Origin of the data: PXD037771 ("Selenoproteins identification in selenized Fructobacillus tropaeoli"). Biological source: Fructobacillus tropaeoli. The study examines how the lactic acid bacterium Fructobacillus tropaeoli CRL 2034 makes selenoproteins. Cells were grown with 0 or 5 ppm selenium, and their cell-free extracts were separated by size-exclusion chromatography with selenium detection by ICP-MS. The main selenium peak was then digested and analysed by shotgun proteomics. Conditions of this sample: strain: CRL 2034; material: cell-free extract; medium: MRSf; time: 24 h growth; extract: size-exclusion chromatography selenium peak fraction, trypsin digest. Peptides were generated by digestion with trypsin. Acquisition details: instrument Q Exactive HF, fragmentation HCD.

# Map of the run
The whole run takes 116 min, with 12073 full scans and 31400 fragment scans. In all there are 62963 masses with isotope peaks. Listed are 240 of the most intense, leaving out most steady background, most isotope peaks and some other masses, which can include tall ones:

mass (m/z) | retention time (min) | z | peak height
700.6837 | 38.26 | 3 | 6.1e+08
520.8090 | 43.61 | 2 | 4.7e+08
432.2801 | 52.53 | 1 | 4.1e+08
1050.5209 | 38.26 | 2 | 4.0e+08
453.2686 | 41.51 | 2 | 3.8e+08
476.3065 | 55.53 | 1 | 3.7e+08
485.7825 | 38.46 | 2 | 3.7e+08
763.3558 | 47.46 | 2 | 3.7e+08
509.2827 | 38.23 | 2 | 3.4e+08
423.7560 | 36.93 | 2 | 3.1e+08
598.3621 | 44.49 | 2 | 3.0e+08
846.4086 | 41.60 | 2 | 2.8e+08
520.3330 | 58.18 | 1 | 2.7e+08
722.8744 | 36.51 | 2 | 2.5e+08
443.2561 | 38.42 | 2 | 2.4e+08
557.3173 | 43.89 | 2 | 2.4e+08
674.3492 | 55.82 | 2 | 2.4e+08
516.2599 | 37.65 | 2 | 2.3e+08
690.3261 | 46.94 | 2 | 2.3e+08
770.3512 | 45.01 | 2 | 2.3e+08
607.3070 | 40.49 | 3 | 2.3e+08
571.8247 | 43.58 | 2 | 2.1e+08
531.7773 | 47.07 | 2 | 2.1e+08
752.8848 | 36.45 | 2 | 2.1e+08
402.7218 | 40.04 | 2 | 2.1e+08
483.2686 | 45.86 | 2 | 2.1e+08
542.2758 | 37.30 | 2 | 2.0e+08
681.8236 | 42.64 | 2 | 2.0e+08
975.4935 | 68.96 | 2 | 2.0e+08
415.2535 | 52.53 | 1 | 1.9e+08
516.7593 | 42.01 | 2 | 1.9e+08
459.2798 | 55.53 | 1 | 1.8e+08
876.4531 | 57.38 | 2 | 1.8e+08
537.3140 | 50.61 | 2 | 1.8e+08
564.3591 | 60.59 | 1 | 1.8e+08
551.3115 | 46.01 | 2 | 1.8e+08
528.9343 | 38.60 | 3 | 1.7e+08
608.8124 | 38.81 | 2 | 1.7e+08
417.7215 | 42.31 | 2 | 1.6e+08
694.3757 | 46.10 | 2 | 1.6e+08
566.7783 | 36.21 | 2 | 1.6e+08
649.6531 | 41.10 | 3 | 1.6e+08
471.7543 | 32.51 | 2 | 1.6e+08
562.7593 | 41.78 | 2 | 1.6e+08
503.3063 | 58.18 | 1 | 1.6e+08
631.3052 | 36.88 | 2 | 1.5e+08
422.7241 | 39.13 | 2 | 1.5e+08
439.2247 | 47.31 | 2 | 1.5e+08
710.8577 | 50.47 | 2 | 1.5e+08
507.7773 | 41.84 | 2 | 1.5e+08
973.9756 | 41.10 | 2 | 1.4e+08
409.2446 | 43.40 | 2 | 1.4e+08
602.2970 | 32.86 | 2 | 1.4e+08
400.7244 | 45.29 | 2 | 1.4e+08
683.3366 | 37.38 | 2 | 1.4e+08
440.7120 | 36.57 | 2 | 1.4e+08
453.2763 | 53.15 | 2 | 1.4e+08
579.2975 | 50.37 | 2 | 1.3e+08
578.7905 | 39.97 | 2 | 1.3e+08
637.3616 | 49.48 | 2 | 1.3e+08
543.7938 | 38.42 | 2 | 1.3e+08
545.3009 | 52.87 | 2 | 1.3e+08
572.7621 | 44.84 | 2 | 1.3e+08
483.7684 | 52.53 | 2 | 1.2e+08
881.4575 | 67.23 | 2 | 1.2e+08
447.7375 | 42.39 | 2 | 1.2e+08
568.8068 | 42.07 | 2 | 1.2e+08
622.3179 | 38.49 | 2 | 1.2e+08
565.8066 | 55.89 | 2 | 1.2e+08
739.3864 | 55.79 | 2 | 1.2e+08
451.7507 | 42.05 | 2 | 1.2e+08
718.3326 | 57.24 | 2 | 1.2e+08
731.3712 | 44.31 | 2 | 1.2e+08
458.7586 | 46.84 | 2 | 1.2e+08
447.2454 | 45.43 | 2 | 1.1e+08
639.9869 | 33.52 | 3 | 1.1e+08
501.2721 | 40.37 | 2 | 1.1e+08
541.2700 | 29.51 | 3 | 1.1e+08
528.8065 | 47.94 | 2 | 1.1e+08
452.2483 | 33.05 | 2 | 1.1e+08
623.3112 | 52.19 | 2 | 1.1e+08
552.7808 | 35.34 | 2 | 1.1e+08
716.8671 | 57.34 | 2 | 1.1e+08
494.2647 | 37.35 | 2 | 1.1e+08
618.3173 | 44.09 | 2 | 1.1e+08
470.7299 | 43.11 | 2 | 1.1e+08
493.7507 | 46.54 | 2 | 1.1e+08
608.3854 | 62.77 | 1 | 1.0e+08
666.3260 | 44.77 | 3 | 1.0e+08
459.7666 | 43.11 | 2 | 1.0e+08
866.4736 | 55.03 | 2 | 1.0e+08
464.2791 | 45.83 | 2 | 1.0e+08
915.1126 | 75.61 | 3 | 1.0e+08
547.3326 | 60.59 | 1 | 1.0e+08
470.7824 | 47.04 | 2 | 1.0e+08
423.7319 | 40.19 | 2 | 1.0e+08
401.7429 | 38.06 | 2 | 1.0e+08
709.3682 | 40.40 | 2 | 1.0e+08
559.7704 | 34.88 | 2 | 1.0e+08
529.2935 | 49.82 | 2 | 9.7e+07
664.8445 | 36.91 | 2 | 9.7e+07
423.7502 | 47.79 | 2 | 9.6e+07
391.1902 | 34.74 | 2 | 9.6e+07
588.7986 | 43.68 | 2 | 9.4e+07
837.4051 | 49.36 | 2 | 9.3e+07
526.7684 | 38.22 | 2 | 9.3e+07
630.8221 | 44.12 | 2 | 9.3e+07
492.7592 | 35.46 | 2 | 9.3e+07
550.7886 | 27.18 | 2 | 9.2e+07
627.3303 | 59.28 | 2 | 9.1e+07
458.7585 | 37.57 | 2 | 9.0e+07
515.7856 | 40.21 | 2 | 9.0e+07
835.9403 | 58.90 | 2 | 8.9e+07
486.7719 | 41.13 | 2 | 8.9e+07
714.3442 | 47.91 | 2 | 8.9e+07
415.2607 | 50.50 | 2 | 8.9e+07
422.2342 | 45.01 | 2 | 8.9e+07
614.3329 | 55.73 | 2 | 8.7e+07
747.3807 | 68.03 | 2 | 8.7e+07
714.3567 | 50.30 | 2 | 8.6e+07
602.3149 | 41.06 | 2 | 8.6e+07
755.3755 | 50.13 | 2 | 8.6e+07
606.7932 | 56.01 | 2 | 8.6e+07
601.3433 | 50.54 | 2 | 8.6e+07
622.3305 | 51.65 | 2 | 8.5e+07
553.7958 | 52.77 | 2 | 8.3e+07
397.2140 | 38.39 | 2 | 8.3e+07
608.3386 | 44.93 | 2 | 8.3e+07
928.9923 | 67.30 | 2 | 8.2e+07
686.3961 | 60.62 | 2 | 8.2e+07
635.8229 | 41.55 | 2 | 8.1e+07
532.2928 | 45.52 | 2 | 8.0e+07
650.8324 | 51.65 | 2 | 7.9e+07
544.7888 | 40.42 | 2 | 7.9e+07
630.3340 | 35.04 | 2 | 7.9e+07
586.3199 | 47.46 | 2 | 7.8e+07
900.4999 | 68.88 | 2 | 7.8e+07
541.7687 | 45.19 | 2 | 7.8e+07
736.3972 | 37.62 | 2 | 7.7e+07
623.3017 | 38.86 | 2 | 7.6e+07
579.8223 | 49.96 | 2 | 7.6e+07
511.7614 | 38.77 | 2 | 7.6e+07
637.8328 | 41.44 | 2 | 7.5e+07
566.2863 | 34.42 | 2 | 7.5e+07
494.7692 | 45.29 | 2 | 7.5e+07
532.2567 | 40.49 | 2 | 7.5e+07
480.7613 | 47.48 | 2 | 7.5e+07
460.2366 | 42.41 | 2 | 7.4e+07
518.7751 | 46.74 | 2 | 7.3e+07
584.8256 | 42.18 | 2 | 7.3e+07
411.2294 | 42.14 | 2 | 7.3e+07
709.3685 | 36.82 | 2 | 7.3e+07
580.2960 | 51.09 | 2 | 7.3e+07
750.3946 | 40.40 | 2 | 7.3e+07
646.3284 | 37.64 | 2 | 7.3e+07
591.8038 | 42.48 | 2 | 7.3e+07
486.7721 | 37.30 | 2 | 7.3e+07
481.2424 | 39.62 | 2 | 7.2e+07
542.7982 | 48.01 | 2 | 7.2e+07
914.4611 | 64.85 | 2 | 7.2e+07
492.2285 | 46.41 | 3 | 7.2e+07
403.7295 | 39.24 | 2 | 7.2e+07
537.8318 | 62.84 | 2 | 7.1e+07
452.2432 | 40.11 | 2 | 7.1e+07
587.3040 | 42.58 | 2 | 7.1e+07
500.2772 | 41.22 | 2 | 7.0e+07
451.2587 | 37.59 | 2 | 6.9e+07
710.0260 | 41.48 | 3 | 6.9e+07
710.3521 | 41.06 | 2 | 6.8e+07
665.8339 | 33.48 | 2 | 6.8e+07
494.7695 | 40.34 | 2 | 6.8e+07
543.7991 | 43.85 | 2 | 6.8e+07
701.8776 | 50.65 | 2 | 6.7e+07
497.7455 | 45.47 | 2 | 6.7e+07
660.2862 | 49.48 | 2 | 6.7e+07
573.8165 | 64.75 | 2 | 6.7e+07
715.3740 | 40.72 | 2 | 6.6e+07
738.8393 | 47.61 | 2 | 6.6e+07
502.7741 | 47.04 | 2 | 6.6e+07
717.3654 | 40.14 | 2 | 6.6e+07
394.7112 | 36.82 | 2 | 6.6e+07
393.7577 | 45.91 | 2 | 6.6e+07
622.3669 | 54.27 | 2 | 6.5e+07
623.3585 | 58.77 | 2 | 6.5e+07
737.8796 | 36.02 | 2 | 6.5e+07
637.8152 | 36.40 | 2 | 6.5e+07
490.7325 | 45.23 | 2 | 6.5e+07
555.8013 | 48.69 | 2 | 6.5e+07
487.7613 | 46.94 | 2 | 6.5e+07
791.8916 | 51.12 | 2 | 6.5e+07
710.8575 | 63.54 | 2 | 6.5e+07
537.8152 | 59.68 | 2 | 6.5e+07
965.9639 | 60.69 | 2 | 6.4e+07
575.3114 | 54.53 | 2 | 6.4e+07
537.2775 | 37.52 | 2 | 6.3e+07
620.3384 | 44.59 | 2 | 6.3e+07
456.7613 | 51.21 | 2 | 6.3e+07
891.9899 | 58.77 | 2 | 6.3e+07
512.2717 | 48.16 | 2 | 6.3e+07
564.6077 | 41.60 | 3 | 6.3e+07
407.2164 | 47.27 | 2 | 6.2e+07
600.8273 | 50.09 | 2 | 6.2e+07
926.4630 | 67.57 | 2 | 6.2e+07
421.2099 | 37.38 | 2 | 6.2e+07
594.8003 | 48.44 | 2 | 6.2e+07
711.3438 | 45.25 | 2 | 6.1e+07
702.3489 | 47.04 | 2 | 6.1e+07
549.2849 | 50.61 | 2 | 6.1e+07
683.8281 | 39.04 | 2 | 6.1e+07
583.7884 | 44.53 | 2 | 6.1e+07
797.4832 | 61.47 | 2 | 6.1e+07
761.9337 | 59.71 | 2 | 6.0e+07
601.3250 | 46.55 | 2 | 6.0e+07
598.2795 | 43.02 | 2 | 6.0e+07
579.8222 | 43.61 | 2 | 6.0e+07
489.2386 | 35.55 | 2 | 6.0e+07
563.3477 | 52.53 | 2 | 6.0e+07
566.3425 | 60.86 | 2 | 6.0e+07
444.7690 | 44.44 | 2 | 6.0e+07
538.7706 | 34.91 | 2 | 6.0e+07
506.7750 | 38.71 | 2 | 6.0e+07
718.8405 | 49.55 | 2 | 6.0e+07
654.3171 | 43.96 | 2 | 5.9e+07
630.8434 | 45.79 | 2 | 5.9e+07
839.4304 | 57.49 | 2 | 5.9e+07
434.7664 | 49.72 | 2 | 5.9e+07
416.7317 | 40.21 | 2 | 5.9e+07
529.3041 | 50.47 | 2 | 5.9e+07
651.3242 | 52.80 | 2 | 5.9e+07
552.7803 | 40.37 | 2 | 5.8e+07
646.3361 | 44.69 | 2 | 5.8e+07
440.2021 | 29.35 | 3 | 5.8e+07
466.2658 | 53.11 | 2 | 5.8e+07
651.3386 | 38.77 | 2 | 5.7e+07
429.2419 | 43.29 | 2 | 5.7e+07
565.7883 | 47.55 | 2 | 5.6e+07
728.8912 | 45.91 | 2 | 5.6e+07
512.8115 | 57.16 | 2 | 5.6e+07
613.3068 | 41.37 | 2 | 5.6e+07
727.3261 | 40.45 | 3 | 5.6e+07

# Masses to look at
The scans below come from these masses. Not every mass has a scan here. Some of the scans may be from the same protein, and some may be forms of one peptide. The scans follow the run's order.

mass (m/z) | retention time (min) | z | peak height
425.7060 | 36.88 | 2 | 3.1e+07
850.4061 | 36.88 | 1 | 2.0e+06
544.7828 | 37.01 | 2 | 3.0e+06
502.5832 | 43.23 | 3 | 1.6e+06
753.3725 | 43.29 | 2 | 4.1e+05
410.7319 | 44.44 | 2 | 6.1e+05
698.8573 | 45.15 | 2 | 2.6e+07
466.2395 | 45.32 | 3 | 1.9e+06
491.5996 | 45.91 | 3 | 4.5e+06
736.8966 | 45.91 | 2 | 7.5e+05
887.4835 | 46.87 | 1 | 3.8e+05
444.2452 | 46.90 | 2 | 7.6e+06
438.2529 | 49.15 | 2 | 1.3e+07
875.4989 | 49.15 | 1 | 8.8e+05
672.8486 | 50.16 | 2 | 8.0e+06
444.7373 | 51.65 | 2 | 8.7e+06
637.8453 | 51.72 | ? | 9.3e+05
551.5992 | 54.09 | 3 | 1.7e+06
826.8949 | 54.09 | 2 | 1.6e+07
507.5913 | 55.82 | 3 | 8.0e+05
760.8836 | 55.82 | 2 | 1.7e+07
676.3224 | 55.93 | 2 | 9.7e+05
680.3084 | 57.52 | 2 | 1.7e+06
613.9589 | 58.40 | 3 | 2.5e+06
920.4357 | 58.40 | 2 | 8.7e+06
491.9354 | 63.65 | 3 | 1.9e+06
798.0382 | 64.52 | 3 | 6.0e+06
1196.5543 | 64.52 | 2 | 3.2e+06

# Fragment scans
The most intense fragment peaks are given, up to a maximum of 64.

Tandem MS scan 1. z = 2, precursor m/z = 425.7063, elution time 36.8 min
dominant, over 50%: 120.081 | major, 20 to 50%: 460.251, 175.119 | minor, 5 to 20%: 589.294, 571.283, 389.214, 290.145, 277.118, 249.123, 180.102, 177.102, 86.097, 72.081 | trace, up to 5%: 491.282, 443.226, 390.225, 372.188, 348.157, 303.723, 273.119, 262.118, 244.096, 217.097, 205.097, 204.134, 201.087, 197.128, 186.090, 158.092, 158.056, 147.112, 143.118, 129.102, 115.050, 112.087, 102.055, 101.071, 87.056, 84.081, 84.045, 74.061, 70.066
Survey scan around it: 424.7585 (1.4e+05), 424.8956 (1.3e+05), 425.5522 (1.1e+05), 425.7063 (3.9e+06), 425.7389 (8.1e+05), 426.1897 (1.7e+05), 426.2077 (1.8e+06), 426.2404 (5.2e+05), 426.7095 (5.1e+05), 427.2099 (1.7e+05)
Fragment ions: 175.119 y(1) | 290.145 y(2) | 389.214 y(3) | 460.251 y(4) | 589.294 y(5) | 115.050 b(2) | 262.118 b(3) | 158.092 y(1)-17 | 273.119 y(2)-17 | 372.188 y(3)-17 | 443.226 y(4)-17 | 571.283 y(5)-18 | 87.056 a(2) | 177.102 int. GF-28 | 201.087 int. EA | 205.097 int. GF | 249.123 int. FE-28 | 277.118 int. FE | 348.157 int. FEA | 72.081 Imm-V | 84.045 Imm-E-18 | 102.055 Imm-E | 112.087 Imm-R-17 | 120.081 Imm-F
Best hit: GGFEAVDR
Match confidence: almost certain

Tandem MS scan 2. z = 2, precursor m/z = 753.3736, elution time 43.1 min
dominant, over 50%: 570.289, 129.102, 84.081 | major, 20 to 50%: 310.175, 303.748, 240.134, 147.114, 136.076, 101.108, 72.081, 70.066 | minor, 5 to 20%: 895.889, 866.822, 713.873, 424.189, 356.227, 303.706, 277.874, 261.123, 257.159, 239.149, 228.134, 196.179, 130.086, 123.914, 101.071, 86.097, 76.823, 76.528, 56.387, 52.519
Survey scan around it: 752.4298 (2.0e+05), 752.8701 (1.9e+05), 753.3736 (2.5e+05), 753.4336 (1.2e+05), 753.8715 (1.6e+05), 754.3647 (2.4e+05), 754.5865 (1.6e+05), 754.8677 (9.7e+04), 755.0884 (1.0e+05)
Fragment ions: 147.114 y(1) | 310.175 y(2) | 570.289 y(4) | 257.159 b(2) | 356.227 b(3) | 129.102 y(1)-18 | 130.086 y(1)-17 | 239.149 b(2)-18 | 240.134 b(2)-17 | 101.108 a(1) | 228.134 int. QV | 261.123 int. PY | 70.066 Imm-P | 72.081 Imm-V | 84.081 Imm-K-17 | 101.071 Imm-Q | 136.076 Imm-Y
Best hit: KQVYDVSDPYYK selected as M+1
Match confidence: highly likely

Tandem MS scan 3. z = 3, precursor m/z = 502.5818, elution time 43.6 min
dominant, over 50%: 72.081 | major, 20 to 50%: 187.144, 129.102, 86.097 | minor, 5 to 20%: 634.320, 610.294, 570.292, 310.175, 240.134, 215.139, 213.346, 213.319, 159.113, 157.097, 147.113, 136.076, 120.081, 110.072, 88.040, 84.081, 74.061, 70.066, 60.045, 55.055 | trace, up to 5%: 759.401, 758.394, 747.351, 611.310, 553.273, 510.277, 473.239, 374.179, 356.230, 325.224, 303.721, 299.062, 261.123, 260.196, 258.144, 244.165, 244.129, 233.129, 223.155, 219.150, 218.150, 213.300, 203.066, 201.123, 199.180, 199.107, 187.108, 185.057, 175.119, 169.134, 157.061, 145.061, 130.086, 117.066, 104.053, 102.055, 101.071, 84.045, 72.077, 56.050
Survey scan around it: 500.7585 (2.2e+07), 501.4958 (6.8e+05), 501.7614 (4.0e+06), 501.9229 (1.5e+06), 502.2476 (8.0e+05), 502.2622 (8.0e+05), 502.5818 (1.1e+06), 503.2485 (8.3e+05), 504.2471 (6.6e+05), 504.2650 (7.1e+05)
Fragment ions: 147.113 y(1) | 74.061 y(1)^2 | 310.175 y(2) | 473.239 y(3) | 570.292 y(4) | 356.230 b(3) | 634.320 b(5) | 129.102 y(1)-18 | 130.086 y(1)-17 | 240.134 b(2)-17 | 120.081 b(2)-18^2 | 60.045 Imm-S | 70.066 Imm-P | 72.081 Imm-V | 84.045 Imm-Q-17 | 84.081 Imm-K-17 | 88.040 Imm-D | 101.071 Imm-Q | 136.076 Imm-Y
Best hit: KQVYDVSDPYYK selected as M+1
Match confidence: almost certain

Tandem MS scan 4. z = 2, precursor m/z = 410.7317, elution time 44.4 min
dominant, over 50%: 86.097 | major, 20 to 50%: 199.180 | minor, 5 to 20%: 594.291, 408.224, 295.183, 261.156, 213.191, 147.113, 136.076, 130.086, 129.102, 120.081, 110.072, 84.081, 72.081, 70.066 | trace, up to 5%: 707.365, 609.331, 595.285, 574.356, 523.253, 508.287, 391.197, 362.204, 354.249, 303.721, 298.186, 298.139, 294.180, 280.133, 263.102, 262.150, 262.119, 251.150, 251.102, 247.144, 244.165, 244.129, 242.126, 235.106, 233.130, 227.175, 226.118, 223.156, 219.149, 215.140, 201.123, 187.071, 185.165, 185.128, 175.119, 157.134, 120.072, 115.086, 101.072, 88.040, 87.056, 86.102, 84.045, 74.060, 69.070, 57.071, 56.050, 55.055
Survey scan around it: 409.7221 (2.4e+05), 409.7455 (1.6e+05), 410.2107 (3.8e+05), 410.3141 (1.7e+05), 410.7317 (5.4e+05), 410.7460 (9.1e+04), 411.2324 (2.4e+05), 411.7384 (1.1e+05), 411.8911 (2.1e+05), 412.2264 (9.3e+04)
Fragment ions: 147.113 y(1) | 261.156 y(2) | 408.224 y(3) | 523.253 y(4) | 594.291 y(5) | 707.365 y(6) | 227.175 b(2) | 129.102 y(1)-18 | 130.086 y(1)-17 | 244.129 y(2)-17 | 391.197 y(3)-17 | 199.180 a(2) | 157.134 int. IA-28 | 185.128 int. IA | 187.071 int. AD | 235.106 int. DF-28 | 262.119 int. FN | 263.102 int. DF | 84.081 Imm-K-17 | 86.097 Imm-L/I | 87.056 Imm-N | 88.040 Imm-D | 120.081 Imm-F
Best hit: LIADFNK
Match confidence: almost certain

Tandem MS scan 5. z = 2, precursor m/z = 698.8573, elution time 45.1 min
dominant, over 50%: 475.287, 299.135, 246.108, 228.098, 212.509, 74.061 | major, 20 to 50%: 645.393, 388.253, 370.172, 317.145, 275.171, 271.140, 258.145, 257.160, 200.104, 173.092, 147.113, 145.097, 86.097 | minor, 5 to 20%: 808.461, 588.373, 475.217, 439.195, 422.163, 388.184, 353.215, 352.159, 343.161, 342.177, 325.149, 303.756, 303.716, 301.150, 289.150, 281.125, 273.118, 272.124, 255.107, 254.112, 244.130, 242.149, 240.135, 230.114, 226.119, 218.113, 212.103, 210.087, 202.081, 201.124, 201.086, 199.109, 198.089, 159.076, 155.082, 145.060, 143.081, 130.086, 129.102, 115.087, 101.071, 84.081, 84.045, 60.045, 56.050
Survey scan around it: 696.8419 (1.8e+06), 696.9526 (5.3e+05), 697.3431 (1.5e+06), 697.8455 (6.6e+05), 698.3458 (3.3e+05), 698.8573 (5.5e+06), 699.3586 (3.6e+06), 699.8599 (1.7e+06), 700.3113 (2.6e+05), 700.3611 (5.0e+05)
Fragment ions: 147.113 y(1) | 275.171 y(2) | 388.253 y(3) | 475.287 y(4) | 588.373 y(5) | 645.393 y(6) | 808.461 y(7) | 145.060 b(2) | 246.108 b(3) | 317.145 b(4) | 388.184 b(5) | 475.217 b(6) | 129.102 y(1)-18 | 130.086 y(1)-17 | 257.160 y(2)-18 | 258.145 y(2)-17 | 228.098 b(3)-18 | 299.135 b(4)-18 | 370.172 b(5)-18 | 60.045 a(1) | 218.113 a(3) | 289.150 a(4) | 115.087 int. AA-28 | 143.081 int. AA | 145.097 int. TA-28 | 155.082 int. TA-18 | 159.076 int. GT | 173.092 int. TA | 201.124 int. LS | 202.081 int. SN | 212.103 int. GTA-18 | 226.119 int. TAA-18 | 230.114 int. GTA | 242.149 int. LQ | 244.130 int. TAA | 255.107 int. ASN-18 | 273.118 int. ASN | 301.150 int. GTAA | 422.163 int. SNYG | 74.061 Imm-T | 84.045 Imm-Q-17 | 84.081 Imm-K-17 | 86.097 Imm-L/I | 101.071 Imm-Q
Best hit: SGTAASNYGLSLQK
Match confidence: almost certain

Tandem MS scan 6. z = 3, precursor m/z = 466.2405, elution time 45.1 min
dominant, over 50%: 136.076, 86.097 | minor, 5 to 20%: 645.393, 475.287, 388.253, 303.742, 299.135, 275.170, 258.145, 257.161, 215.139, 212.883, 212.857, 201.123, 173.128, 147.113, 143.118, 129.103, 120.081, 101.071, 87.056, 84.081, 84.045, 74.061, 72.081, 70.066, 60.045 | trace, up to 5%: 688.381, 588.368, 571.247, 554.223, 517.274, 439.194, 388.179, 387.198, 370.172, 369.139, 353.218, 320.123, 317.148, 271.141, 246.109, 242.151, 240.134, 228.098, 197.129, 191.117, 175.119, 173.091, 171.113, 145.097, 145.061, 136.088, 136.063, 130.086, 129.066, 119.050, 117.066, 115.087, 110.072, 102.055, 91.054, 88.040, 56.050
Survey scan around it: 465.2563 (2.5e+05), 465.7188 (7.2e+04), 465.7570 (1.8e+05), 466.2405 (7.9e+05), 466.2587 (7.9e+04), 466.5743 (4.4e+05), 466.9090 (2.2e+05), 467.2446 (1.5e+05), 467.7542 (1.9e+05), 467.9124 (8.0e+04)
The same neutral mass as scan 5, in a different charge state and at about the same time. Shared peaks include scan 5's b(4), b(5), y(1), y(2), y(3), y(4), y(5) and y(6).
Fragment ions: 147.113 y(1) | 74.061 y(1)^2 | 275.170 y(2) | 388.253 y(3) | 475.287 y(4) | 588.368 y(5) | 645.393 y(6) | 145.061 b(2) | 246.109 b(3) | 317.148 b(4) | 388.179 b(5) | 129.103 y(1)-18 | 130.086 y(1)-17 | 257.161 y(2)-18 | 258.145 y(2)-17 | 228.098 b(3)-18 | 299.135 b(4)-18 | 370.172 b(5)-18 | 571.247 b(7)-18 | 60.045 a(1) | 117.066 a(2) | 143.118 int. GL-28 | 145.097 int. TA-28 | 171.113 int. GL | 173.091 int. TA | 173.128 int. LS-28 | 201.123 int. LS | 242.151 int. LQ | 84.045 Imm-Q-17 | 84.081 Imm-K-17 | 86.097 Imm-L/I | 87.056 Imm-N | 101.071 Imm-Q | 136.076 Imm-Y
Best hit: SGTAASNYGLSLQK
Match confidence: almost certain

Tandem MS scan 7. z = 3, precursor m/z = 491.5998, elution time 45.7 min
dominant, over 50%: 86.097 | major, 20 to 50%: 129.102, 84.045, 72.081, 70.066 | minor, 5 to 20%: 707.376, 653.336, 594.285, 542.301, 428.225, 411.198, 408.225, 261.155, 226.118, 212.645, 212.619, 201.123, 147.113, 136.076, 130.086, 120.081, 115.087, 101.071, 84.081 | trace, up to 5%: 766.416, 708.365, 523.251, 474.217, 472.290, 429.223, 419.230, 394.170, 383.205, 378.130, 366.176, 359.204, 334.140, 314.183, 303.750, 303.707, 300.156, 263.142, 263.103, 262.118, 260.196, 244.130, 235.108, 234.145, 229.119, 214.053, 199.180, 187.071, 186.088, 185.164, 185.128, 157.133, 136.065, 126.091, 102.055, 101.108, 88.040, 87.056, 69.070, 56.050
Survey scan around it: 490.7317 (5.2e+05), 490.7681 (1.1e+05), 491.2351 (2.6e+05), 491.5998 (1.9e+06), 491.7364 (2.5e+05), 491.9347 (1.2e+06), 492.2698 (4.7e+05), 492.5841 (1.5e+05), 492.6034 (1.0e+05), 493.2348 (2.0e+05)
Compared with scan 4, this peptide measures about 652.33 Da heavier. Shared peaks include scan 4's y(1), y(2), y(3), y(4), y(5) and y(6).
Fragment ions: 147.113 y(1) | 261.155 y(2) | 408.225 y(3) | 523.251 y(4) | 594.285 y(5) | 707.376 y(6) | 314.183 b(3) | 428.225 b(4) | 263.142 b(5)^2 | 653.336 b(6) | 766.416 b(7) | 129.102 y(1)-18 | 130.086 y(1)-17 | 244.130 y(2)-17 | 411.198 b(4)-17 | 101.108 a(1) | 157.133 int. IA-28 | 185.128 int. IA | 186.088 int. GQ | 187.071 int. AD | 226.118 int. PQ | 235.108 int. DF-28 | 262.118 int. FN | 263.103 int. DF | 300.156 int. IAD | 334.140 int. ADF | 70.066 Imm-P | 84.045 Imm-Q-17 | 84.081 Imm-K-17 | 86.097 Imm-L/I | 87.056 Imm-N | 88.040 Imm-D | 101.071 Imm-Q | 120.081 Imm-F
Best hit: KGQNPQLIADFNK
Match confidence: almost certain

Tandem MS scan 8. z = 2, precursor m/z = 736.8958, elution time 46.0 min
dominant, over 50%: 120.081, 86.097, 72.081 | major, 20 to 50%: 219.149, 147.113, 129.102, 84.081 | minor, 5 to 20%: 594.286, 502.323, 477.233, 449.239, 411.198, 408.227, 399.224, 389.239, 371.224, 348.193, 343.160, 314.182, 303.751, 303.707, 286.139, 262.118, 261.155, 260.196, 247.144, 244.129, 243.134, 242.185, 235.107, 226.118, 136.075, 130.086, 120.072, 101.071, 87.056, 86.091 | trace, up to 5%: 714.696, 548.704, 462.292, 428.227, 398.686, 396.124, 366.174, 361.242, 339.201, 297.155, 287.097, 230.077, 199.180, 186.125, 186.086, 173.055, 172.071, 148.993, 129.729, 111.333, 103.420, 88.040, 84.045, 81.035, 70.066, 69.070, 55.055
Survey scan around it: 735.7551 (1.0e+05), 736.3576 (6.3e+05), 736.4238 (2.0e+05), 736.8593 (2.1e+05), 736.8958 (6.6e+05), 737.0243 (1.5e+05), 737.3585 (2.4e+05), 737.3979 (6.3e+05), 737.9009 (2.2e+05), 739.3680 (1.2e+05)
The same neutral mass as scan 7, in a different charge state and at about the same time. Recurring here: that scan's b(3), b(4), y(1), y(2), y(3) and y(5).
Fragment ions: 147.113 y(1) | 261.155 y(2) | 408.227 y(3) | 594.286 y(5) | 186.125 b(2) | 314.182 b(3) | 428.227 b(4) | 129.102 y(1)-18 | 130.086 y(1)-17 | 244.129 y(2)-17 | 297.155 b(3)-17 | 411.198 b(4)-17 | 339.201 int. PQL | 70.066 Imm-P | 84.045 Imm-Q-17 | 84.081 Imm-K-17 | 86.097 Imm-L/I | 87.056 Imm-N | 88.040 Imm-D | 101.071 Imm-Q | 120.081 Imm-F
Best hit: KGQNPQLIADFNK
Match confidence: almost certain

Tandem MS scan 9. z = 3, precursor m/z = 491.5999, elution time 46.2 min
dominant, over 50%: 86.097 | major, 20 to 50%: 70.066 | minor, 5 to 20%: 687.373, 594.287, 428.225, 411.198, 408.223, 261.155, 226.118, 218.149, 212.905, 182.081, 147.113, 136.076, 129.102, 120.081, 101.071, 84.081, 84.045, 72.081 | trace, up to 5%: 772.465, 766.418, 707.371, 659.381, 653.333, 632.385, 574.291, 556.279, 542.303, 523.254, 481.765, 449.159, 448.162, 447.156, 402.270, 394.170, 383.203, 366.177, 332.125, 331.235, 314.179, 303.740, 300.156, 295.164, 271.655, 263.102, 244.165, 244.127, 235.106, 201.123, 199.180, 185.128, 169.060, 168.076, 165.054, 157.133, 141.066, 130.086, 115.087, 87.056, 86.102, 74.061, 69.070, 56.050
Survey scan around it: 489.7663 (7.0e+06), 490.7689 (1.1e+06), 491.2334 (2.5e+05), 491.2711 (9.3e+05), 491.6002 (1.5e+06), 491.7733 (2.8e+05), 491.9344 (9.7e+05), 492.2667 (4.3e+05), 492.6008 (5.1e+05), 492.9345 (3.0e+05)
The same precursor as scan 7 and at about the same time. Recurring here: scan 7's b(6), b(7), y(1), y(2), y(3), y(4), y(5) and y(6).
Fragment ions: 147.113 y(1) | 74.061 y(1)^2 | 261.155 y(2) | 408.223 y(3) | 523.254 y(4) | 594.287 y(5) | 707.371 y(6) | 314.179 b(3) | 428.225 b(4) | 653.333 b(6) | 766.418 b(7) | 129.102 y(1)-18 | 130.086 y(1)-17 | 244.127 y(2)-17 | 411.198 b(4)-17 | 157.133 int. IA-28 | 185.128 int. IA | 226.118 int. PQ | 235.106 int. DF-28 | 263.102 int. DF | 300.156 int. IAD | 70.066 Imm-P | 84.045 Imm-Q-17 | 84.081 Imm-K-17 | 86.097 Imm-L/I | 87.056 Imm-N | 101.071 Imm-Q | 120.081 Imm-F
Best hit: KGQNPQLIADFNK
Match confidence: almost certain

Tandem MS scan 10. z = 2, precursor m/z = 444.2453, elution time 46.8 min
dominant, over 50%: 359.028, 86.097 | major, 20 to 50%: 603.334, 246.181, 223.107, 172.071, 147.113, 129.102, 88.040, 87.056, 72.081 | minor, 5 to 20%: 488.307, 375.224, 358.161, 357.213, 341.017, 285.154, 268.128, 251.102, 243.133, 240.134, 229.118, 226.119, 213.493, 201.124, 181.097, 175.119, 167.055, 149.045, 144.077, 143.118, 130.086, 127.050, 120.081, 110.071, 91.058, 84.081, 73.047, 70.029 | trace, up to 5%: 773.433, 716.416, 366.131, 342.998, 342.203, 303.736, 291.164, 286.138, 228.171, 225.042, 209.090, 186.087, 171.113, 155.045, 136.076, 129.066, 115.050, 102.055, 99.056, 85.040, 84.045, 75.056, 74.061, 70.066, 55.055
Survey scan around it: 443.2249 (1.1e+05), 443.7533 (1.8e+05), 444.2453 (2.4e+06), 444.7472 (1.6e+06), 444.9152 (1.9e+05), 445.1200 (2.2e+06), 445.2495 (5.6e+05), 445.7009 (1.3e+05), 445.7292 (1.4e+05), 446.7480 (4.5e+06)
Fragment ions: 147.113 y(1) | 246.181 y(2) | 375.224 y(3) | 488.307 y(4) | 603.334 y(5) | 716.416 y(6) | 773.433 y(7) | 172.071 b(2) | 285.154 b(3) | 129.102 y(1)-18 | 130.086 y(1)-17 | 228.171 y(2)-18 | 357.213 y(3)-18 | 155.045 b(2)-17 | 268.128 b(3)-17 | 87.056 a(1) | 144.077 a(2) | 143.118 int. GL-28 | 171.113 int. GL | 201.124 int. LD-28 | 229.118 int. LD | 243.133 int. LE | 286.138 int. GLD | 342.203 int. LDL | 358.161 int. DLE | 72.081 Imm-V | 84.045 Imm-E-18 | 84.081 Imm-K-17 | 86.097 Imm-L/I | 88.040 Imm-D | 102.055 Imm-E
Best hit: NGLDLEVK
Match confidence: almost certain

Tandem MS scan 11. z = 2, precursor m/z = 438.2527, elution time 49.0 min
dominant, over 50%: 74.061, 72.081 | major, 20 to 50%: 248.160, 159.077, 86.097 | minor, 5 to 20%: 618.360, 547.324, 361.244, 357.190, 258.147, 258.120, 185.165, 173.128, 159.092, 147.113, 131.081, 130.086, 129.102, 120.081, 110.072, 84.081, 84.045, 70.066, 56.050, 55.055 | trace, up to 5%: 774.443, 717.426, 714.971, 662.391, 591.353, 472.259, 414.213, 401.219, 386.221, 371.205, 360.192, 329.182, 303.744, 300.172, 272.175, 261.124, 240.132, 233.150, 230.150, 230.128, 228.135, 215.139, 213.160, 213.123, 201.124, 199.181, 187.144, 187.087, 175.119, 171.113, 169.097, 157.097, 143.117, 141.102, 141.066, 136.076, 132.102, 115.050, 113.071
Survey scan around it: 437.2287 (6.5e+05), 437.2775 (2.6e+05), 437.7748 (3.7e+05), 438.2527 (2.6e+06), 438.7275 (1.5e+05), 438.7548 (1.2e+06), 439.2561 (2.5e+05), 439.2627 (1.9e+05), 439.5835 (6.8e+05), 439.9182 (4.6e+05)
Fragment ions: 147.113 y(1) | 248.160 y(2) | 361.244 y(3) | 547.324 y(4) | 618.360 y(5) | 717.426 y(6) | 774.443 y(7) | 159.077 b(2) | 258.147 b(3) | 329.182 b(4) | 129.102 y(1)-18 | 130.086 y(1)-17 | 141.066 b(2)-18 | 240.132 b(3)-18 | 74.061 a(1) | 131.081 a(2) | 230.150 a(3) | 143.117 int. VA-28 | 157.097 int. GV | 171.113 int. VA | 187.144 int. IT-28 | 215.139 int. IT | 228.135 int. GVA | 272.175 int. WI-28 | 300.172 int. WI | 357.190 int. VAW | 371.205 int. AWI | 401.219 int. WIT | 414.213 int. GVAW | 472.259 int. AWIT | 72.081 Imm-V | 84.081 Imm-K-17 | 86.097 Imm-L/I | 159.092 Imm-W
Best hit: TGVAWITK
Match confidence: almost certain

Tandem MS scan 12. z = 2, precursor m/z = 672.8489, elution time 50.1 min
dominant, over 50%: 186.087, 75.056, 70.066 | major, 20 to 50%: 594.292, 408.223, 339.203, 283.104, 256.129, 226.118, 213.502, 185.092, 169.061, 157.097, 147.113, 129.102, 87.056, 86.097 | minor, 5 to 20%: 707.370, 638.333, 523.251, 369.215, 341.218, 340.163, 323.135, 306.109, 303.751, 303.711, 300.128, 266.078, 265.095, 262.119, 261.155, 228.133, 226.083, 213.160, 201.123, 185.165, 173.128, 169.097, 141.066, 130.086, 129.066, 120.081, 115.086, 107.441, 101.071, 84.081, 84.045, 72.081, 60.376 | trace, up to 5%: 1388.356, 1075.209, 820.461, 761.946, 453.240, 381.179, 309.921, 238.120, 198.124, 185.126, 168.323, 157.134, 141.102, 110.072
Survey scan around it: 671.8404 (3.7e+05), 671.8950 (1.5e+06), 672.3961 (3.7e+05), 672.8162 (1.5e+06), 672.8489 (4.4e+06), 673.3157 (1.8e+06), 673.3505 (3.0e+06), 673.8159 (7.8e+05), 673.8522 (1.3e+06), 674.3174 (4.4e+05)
Against scan 8, this peptide measures about 128.09 Da lighter. Shared peaks include scan 8's y(1), y(2), y(3) and y(5). Shifted by that mass: that scan's b(3) to 186.087 (b(2) here), b(4) to 300.128 (b(3) here).
Fragment ions: 147.113 y(1) | 261.155 y(2) | 408.223 y(3) | 523.251 y(4) | 594.292 y(5) | 707.370 y(6) | 820.461 y(7) | 186.087 b(2) | 300.128 b(3) | 638.333 b(6) | 129.102 y(1)-18 | 130.086 y(1)-17 | 169.061 b(2)-17 | 283.104 b(3)-17 | 198.124 int. PQ-28 | 226.118 int. PQ | 262.119 int. FN | 339.203 int. PQL | 340.163 int. QNP | 70.066 Imm-P | 84.045 Imm-Q-17 | 84.081 Imm-K-17 | 86.097 Imm-L/I | 87.056 Imm-N | 101.071 Imm-Q | 120.081 Imm-F
Best hit: GQNPQLIADFNK
Match confidence: almost certain

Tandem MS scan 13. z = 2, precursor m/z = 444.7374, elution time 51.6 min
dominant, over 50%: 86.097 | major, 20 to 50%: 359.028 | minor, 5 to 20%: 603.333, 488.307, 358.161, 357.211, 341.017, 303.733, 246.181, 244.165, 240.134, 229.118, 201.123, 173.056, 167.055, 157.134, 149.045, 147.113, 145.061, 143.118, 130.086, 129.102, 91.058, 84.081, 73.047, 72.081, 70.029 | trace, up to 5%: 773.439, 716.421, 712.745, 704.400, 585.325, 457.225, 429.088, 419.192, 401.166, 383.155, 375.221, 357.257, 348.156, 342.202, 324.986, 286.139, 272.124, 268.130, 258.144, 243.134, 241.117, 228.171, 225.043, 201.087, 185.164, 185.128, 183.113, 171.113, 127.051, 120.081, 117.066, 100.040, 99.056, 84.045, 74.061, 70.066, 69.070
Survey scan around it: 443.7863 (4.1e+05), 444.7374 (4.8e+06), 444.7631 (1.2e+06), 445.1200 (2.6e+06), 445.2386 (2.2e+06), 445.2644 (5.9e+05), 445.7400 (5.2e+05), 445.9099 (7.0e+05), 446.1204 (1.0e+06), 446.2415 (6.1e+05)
Compared with scan 10, the neutral mass is about 0.98 Da heavier. Recurring here: scan 10's y(1), y(2), y(3), y(4), y(5), y(6) and y(7). Shifted by that mass: that scan's b(2) to 173.056, b(3) to 286.139.
Fragment ions: 147.113 y(1) | 246.181 y(2) | 375.221 y(3) | 488.307 y(4) | 603.333 y(5) | 716.421 y(6) | 773.439 y(7) | 173.056 b(2) | 286.139 b(3) | 401.166 b(4) | 129.102 y(1)-18 | 130.086 y(1)-17 | 228.171 y(2)-18 | 357.211 y(3)-18 | 585.325 y(5)-18 | 268.130 b(3)-18 | 383.155 b(4)-18 | 145.061 a(2) | 258.144 a(3) | 143.118 int. GL-28 | 171.113 int. GL | 201.123 int. LD-28 | 229.118 int. LD | 243.134 int. LE | 342.202 int. LDL | 358.161 int. DLE | 457.225 int. DLEV | 72.081 Imm-V | 84.045 Imm-E-18 | 84.081 Imm-K-17 | 86.097 Imm-L/I
Best hit: N(deam)GLDLEVK
Match confidence: almost certain

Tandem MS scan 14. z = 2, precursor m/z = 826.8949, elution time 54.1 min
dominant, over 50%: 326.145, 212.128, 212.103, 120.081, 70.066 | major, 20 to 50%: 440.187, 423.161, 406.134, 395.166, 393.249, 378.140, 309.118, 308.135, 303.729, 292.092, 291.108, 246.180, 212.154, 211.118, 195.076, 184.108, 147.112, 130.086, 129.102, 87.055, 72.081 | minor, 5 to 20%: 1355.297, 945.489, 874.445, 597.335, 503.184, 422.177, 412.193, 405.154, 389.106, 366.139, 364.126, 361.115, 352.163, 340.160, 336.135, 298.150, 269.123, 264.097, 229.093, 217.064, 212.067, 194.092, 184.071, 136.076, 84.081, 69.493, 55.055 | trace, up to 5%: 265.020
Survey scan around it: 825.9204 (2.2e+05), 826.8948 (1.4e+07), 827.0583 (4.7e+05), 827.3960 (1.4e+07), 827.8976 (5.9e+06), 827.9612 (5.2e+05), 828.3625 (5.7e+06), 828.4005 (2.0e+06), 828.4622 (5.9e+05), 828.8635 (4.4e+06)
Fragment ions: 147.112 y(1) | 246.180 y(2) | 393.249 y(3) | 597.335 y(5) | 874.445 y(8) | 945.489 y(9) | 212.103 b(2) | 326.145 b(3) | 440.187 b(4) | 129.102 y(1)-18 | 130.086 y(1)-17 | 194.092 b(2)-18 | 195.076 b(2)-17 | 308.135 b(3)-18 | 309.118 b(3)-17 | 422.177 b(4)-18 | 423.161 b(4)-17 | 87.055 a(1) | 184.108 a(2) | 298.150 a(3) | 412.193 a(4) | 229.093 int. NN | 269.123 int. NPG | 340.160 int. PGNA | 352.163 int. GFF | 70.066 Imm-P | 72.081 Imm-V | 84.081 Imm-K-17 | 120.081 Imm-F | 136.076 Imm-Y
Best hit: NPNNPGNAGGYGFFVK
Match confidence: almost certain

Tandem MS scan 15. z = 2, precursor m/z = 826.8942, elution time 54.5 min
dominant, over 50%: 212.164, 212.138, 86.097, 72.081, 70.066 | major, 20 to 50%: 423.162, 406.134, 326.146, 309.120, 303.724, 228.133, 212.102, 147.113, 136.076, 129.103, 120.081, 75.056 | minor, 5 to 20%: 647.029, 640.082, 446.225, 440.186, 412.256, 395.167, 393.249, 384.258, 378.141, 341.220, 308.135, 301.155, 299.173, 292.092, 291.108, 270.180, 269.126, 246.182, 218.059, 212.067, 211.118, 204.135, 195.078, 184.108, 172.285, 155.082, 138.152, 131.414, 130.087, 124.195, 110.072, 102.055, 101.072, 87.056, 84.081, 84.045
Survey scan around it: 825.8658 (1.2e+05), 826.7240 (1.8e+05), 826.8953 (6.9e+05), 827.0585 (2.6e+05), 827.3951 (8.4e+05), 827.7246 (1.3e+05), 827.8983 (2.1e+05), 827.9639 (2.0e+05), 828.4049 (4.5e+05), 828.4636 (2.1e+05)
The same precursor as scan 14 and at about the same time. The peaks in common include that scan's b(2), b(3), b(4), y(1), y(2) and y(3).
Fragment ions: 147.113 y(1) | 246.182 y(2) | 393.249 y(3) | 212.102 b(2) | 326.146 b(3) | 440.186 b(4) | 129.103 y(1)-18 | 130.087 y(1)-17 | 195.078 b(2)-17 | 308.135 b(3)-18 | 309.120 b(3)-17 | 423.162 b(4)-17 | 87.056 a(1) | 184.108 a(2) | 155.082 int. PG | 269.126 int. NPG | 70.066 Imm-P | 72.081 Imm-V | 84.081 Imm-K-17 | 120.081 Imm-F | 136.076 Imm-Y
Best hit: NPNNPGNAGGYGFFVK
Match confidence: highly likely

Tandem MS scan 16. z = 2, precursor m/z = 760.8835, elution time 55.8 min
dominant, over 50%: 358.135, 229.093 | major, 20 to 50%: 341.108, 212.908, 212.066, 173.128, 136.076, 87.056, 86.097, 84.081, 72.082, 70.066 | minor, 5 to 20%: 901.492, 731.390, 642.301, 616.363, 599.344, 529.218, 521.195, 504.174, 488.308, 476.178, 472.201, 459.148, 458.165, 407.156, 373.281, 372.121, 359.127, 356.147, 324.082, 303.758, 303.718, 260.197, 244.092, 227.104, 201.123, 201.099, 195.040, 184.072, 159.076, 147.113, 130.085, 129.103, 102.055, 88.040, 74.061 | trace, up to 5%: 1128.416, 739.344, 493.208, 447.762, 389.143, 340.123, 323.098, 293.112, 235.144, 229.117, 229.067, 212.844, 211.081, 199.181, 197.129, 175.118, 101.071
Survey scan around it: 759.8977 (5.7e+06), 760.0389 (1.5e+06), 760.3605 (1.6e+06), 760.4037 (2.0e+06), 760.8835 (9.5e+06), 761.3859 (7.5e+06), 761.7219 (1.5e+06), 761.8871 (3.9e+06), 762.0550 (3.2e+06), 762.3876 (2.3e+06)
Fragment ions: 147.113 y(1) | 260.197 y(2) | 373.281 y(3) | 488.308 y(4) | 616.363 y(5) | 731.390 y(6) | 901.492 y(8) | 229.093 b(2) | 358.135 b(3) | 521.195 b(4) | 129.103 y(1)-18 | 130.085 y(1)-17 | 599.344 y(5)-17 | 211.081 b(2)-18 | 212.066 b(2)-17 | 340.123 b(3)-18 | 341.108 b(3)-17 | 504.174 b(4)-17 | 87.056 a(1) | 201.099 a(2) | 201.123 int. ID-28 | 229.117 int. ID | 244.092 int. NE | 293.112 int. EY | 389.143 int. NEY-18 | 407.156 int. NEY | 472.201 int. IDQD | 72.082 Imm-V | 84.081 Imm-K-17 | 86.097 Imm-L/I | 88.040 Imm-D | 101.071 Imm-Q | 102.055 Imm-E | 136.076 Imm-Y
Best hit: NNEYVGIDQDILK
Match confidence: almost certain

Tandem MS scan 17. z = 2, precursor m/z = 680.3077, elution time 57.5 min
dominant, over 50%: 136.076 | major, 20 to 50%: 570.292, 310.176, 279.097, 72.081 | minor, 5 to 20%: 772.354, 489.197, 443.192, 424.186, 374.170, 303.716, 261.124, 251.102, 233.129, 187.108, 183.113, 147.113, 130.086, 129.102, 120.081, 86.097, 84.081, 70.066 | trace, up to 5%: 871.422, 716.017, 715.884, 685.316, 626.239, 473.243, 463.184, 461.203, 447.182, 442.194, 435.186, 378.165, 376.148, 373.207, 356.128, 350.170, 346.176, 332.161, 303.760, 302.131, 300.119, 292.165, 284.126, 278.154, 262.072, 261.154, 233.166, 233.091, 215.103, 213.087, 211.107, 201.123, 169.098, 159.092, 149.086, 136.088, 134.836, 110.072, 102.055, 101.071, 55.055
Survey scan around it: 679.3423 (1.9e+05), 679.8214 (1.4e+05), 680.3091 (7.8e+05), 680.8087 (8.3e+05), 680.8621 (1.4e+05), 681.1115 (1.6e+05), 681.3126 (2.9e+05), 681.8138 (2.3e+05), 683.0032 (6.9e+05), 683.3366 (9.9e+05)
Fragment ions: 147.113 y(1) | 310.176 y(2) | 473.243 y(3) | 570.292 y(4) | 685.316 y(5) | 772.354 y(6) | 871.422 y(7) | 211.107 b(2) | 374.170 b(3) | 489.197 b(4) | 129.102 y(1)-18 | 130.086 y(1)-17 | 292.165 y(2)-18 | 378.165 y(6)-17^2 | 183.113 a(2) | 346.176 a(3) | 461.203 a(4) | 169.098 int. VS-18 | 187.108 int. VS | 213.087 int. DP | 215.103 int. DV | 233.129 int. PY-28 | 251.102 int. YD-28 | 261.124 int. PY | 279.097 int. YD | 300.119 int. SDP | 376.148 int. DPY | 424.186 int. PYY | 463.184 int. SDPY | 70.066 Imm-P | 72.081 Imm-V | 84.081 Imm-K-17 | 101.071 Imm-Q | 136.076 Imm-Y
Best hit: (pyro)-QVYDVSDPYYK
Match confidence: almost certain

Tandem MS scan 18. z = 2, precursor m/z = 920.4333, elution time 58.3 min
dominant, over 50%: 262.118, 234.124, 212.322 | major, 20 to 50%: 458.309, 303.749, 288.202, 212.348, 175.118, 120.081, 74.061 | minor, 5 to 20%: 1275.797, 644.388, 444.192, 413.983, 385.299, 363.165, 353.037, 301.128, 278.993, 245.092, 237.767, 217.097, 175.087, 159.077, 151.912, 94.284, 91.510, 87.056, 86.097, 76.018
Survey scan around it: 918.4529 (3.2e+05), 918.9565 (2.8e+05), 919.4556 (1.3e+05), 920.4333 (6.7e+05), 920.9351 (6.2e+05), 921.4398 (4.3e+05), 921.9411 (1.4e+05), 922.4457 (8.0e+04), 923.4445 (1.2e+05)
Fragment ions: 175.118 y(1) | 288.202 y(2) | 458.309 y(4) | 644.388 y(5) | 262.118 b(2) | 363.165 b(3) | 245.092 b(2)-17 | 87.056 a(1) | 234.124 a(2) | 159.077 int. TG | 74.061 Imm-T | 86.097 Imm-L/I | 120.081 Imm-F
Best hit: NFTGSSADNNSTWGILR
Match confidence: highly likely

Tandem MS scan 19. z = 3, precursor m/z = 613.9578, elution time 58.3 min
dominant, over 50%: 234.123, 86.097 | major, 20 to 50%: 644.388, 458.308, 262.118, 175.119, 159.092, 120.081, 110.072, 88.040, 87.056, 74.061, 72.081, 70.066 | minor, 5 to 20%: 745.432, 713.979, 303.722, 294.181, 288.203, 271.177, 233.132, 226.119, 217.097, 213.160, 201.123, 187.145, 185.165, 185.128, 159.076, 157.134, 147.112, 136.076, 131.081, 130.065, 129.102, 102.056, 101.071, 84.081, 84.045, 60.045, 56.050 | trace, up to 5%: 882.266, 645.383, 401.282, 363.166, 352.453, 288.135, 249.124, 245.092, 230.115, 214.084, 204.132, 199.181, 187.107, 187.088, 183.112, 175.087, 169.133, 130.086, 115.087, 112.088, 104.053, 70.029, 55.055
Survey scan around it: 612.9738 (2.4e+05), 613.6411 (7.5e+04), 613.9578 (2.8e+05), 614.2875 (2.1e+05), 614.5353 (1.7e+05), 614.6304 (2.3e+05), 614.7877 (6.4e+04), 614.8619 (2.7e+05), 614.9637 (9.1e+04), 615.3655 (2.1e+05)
The same neutral mass as scan 18, in a different charge state and at about the same time. Shared peaks include that scan's b(2), b(3), y(1), y(2), y(4) and y(5).
Fragment ions: 175.119 y(1) | 288.203 y(2) | 401.282 y(3) | 458.308 y(4) | 644.388 y(5) | 745.432 y(6) | 262.118 b(2) | 363.166 b(3) | 271.177 y(2)-17 | 245.092 b(2)-17 | 87.056 a(1) | 234.123 a(2) | 131.081 int. TG-28 | 159.076 int. TG | 249.124 int. FT | 288.135 int. TW | 60.045 Imm-S | 74.061 Imm-T | 86.097 Imm-L/I | 88.040 Imm-D | 112.088 Imm-R-17 | 120.081 Imm-F | 159.092 Imm-W
Best hit: NFTGSSADNNSTWGILR
Match confidence: almost certain

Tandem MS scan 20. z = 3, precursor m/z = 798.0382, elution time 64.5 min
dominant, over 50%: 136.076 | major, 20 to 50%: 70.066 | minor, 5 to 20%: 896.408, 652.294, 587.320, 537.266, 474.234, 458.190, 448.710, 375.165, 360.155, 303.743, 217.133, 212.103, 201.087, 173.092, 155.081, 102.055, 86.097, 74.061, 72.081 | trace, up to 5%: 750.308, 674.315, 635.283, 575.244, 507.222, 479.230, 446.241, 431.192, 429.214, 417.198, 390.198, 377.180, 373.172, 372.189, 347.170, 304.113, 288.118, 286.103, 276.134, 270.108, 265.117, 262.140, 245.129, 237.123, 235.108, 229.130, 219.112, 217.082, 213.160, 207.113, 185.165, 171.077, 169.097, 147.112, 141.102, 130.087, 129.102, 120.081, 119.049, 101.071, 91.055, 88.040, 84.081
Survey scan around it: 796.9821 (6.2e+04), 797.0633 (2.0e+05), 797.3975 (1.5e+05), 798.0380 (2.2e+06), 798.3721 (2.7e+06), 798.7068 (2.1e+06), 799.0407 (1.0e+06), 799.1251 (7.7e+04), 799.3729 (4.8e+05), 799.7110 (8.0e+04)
Fragment ions: 147.112 y(1) | 74.061 y(1)^2 | 262.140 y(2) | 390.198 y(3) | 537.266 y(4) | 652.294 y(5) | 896.408 y(7) | 448.710 y(7)^2 | 201.087 b(2) | 575.244 b(5) | 674.315 b(6) | 129.102 y(1)-18 | 130.087 y(1)-17 | 372.189 y(3)-18 | 373.172 y(3)-17 | 173.092 a(2) | 141.102 int. AP-28 | 169.097 int. AP | 185.165 int. VI-28 | 207.113 int. YA-28 | 212.103 int. PN | 213.160 int. VI | 217.082 int. TD | 217.133 int. PF-28 | 235.108 int. YA | 237.123 int. TY-28 | 245.129 int. PF | 265.117 int. TY | 270.108 int. TDA-18 | 276.134 int. FQ | 286.103 int. STD-18 | 288.118 int. TDA | 304.113 int. STD | 360.155 int. PFD | 375.165 int. PNY | 377.180 int. NYV | 417.198 int. ISTD | 431.192 int. APFD | 474.234 int. PNYV | 479.230 int. YAPF | 507.222 int. PFDF | 587.320 int. PNYVI | 635.283 int. PFDFQ | 750.308 int. PFDFQD | 70.066 Imm-P | 72.081 Imm-V | 84.081 Imm-K-17 | 86.097 Imm-L/I | 88.040 Imm-D | 101.071 Imm-Q | 102.055 Imm-E | 120.081 Imm-F | 136.076 Imm-Y
Best hit: AEPNYVISTDATYAPFDFQDK
Match confidence: highly likely

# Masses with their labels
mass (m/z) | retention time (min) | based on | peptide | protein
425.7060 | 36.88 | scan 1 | GGFEAVDR | glnPH2
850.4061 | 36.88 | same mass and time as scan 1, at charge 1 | GGFEAVDR | glnPH2
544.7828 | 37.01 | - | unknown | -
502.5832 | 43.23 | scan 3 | KQVYDVSDPYYK selected as M+1 | glnPH2
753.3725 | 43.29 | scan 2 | KQVYDVSDPYYK selected as M+1 | glnPH2
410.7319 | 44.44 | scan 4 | LIADFNK | glnPH2
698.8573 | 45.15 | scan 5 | SGTAASNYGLSLQK | glnPH2
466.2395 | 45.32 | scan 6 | SGTAASNYGLSLQK | glnPH2
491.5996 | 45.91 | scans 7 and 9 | KGQNPQLIADFNK | glnPH2
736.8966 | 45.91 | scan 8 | KGQNPQLIADFNK | glnPH2
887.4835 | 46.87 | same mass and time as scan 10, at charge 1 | NGLDLEVK | glnPH2
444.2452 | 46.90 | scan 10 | NGLDLEVK | glnPH2
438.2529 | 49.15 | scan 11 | TGVAWITK | glnPH2
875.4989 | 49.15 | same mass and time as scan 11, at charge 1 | TGVAWITK | glnPH2
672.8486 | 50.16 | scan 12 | GQNPQLIADFNK | glnPH2
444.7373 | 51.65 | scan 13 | N(deam)GLDLEVK | glnPH2
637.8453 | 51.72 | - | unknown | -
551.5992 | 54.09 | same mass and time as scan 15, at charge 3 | NPNNPGNAGGYGFFVK | glnPH2
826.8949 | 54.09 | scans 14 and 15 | NPNNPGNAGGYGFFVK | glnPH2
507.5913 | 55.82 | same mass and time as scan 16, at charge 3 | NNEYVGIDQDILK | glnPH2
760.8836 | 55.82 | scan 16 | NNEYVGIDQDILK | glnPH2
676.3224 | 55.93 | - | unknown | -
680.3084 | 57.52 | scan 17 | (pyro)-QVYDVSDPYYK | glnPH2
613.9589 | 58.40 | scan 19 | NFTGSSADNNSTWGILR | glnPH2
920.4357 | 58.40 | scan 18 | NFTGSSADNNSTWGILR | glnPH2
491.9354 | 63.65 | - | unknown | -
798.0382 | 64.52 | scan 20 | AEPNYVISTDATYAPFDFQDK | glnPH2
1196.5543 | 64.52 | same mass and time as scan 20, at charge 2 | AEPNYVISTDATYAPFDFQDK | glnPH2

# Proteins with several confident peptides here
- Scans 1, 2, 3, 4, 5, 6, 7, 8, 9, 10, 11, 12, 13, 14, 15, 16, 17, 18, 19 and 20: 13 peptides of Glutamine-binding protein/glutamine transport system permease (glnPH2, A0A3F3H406). These scans cover residues 29-62, 105-124, 144-157, 197-233, 258-274 and 375-382 of its 481 residues.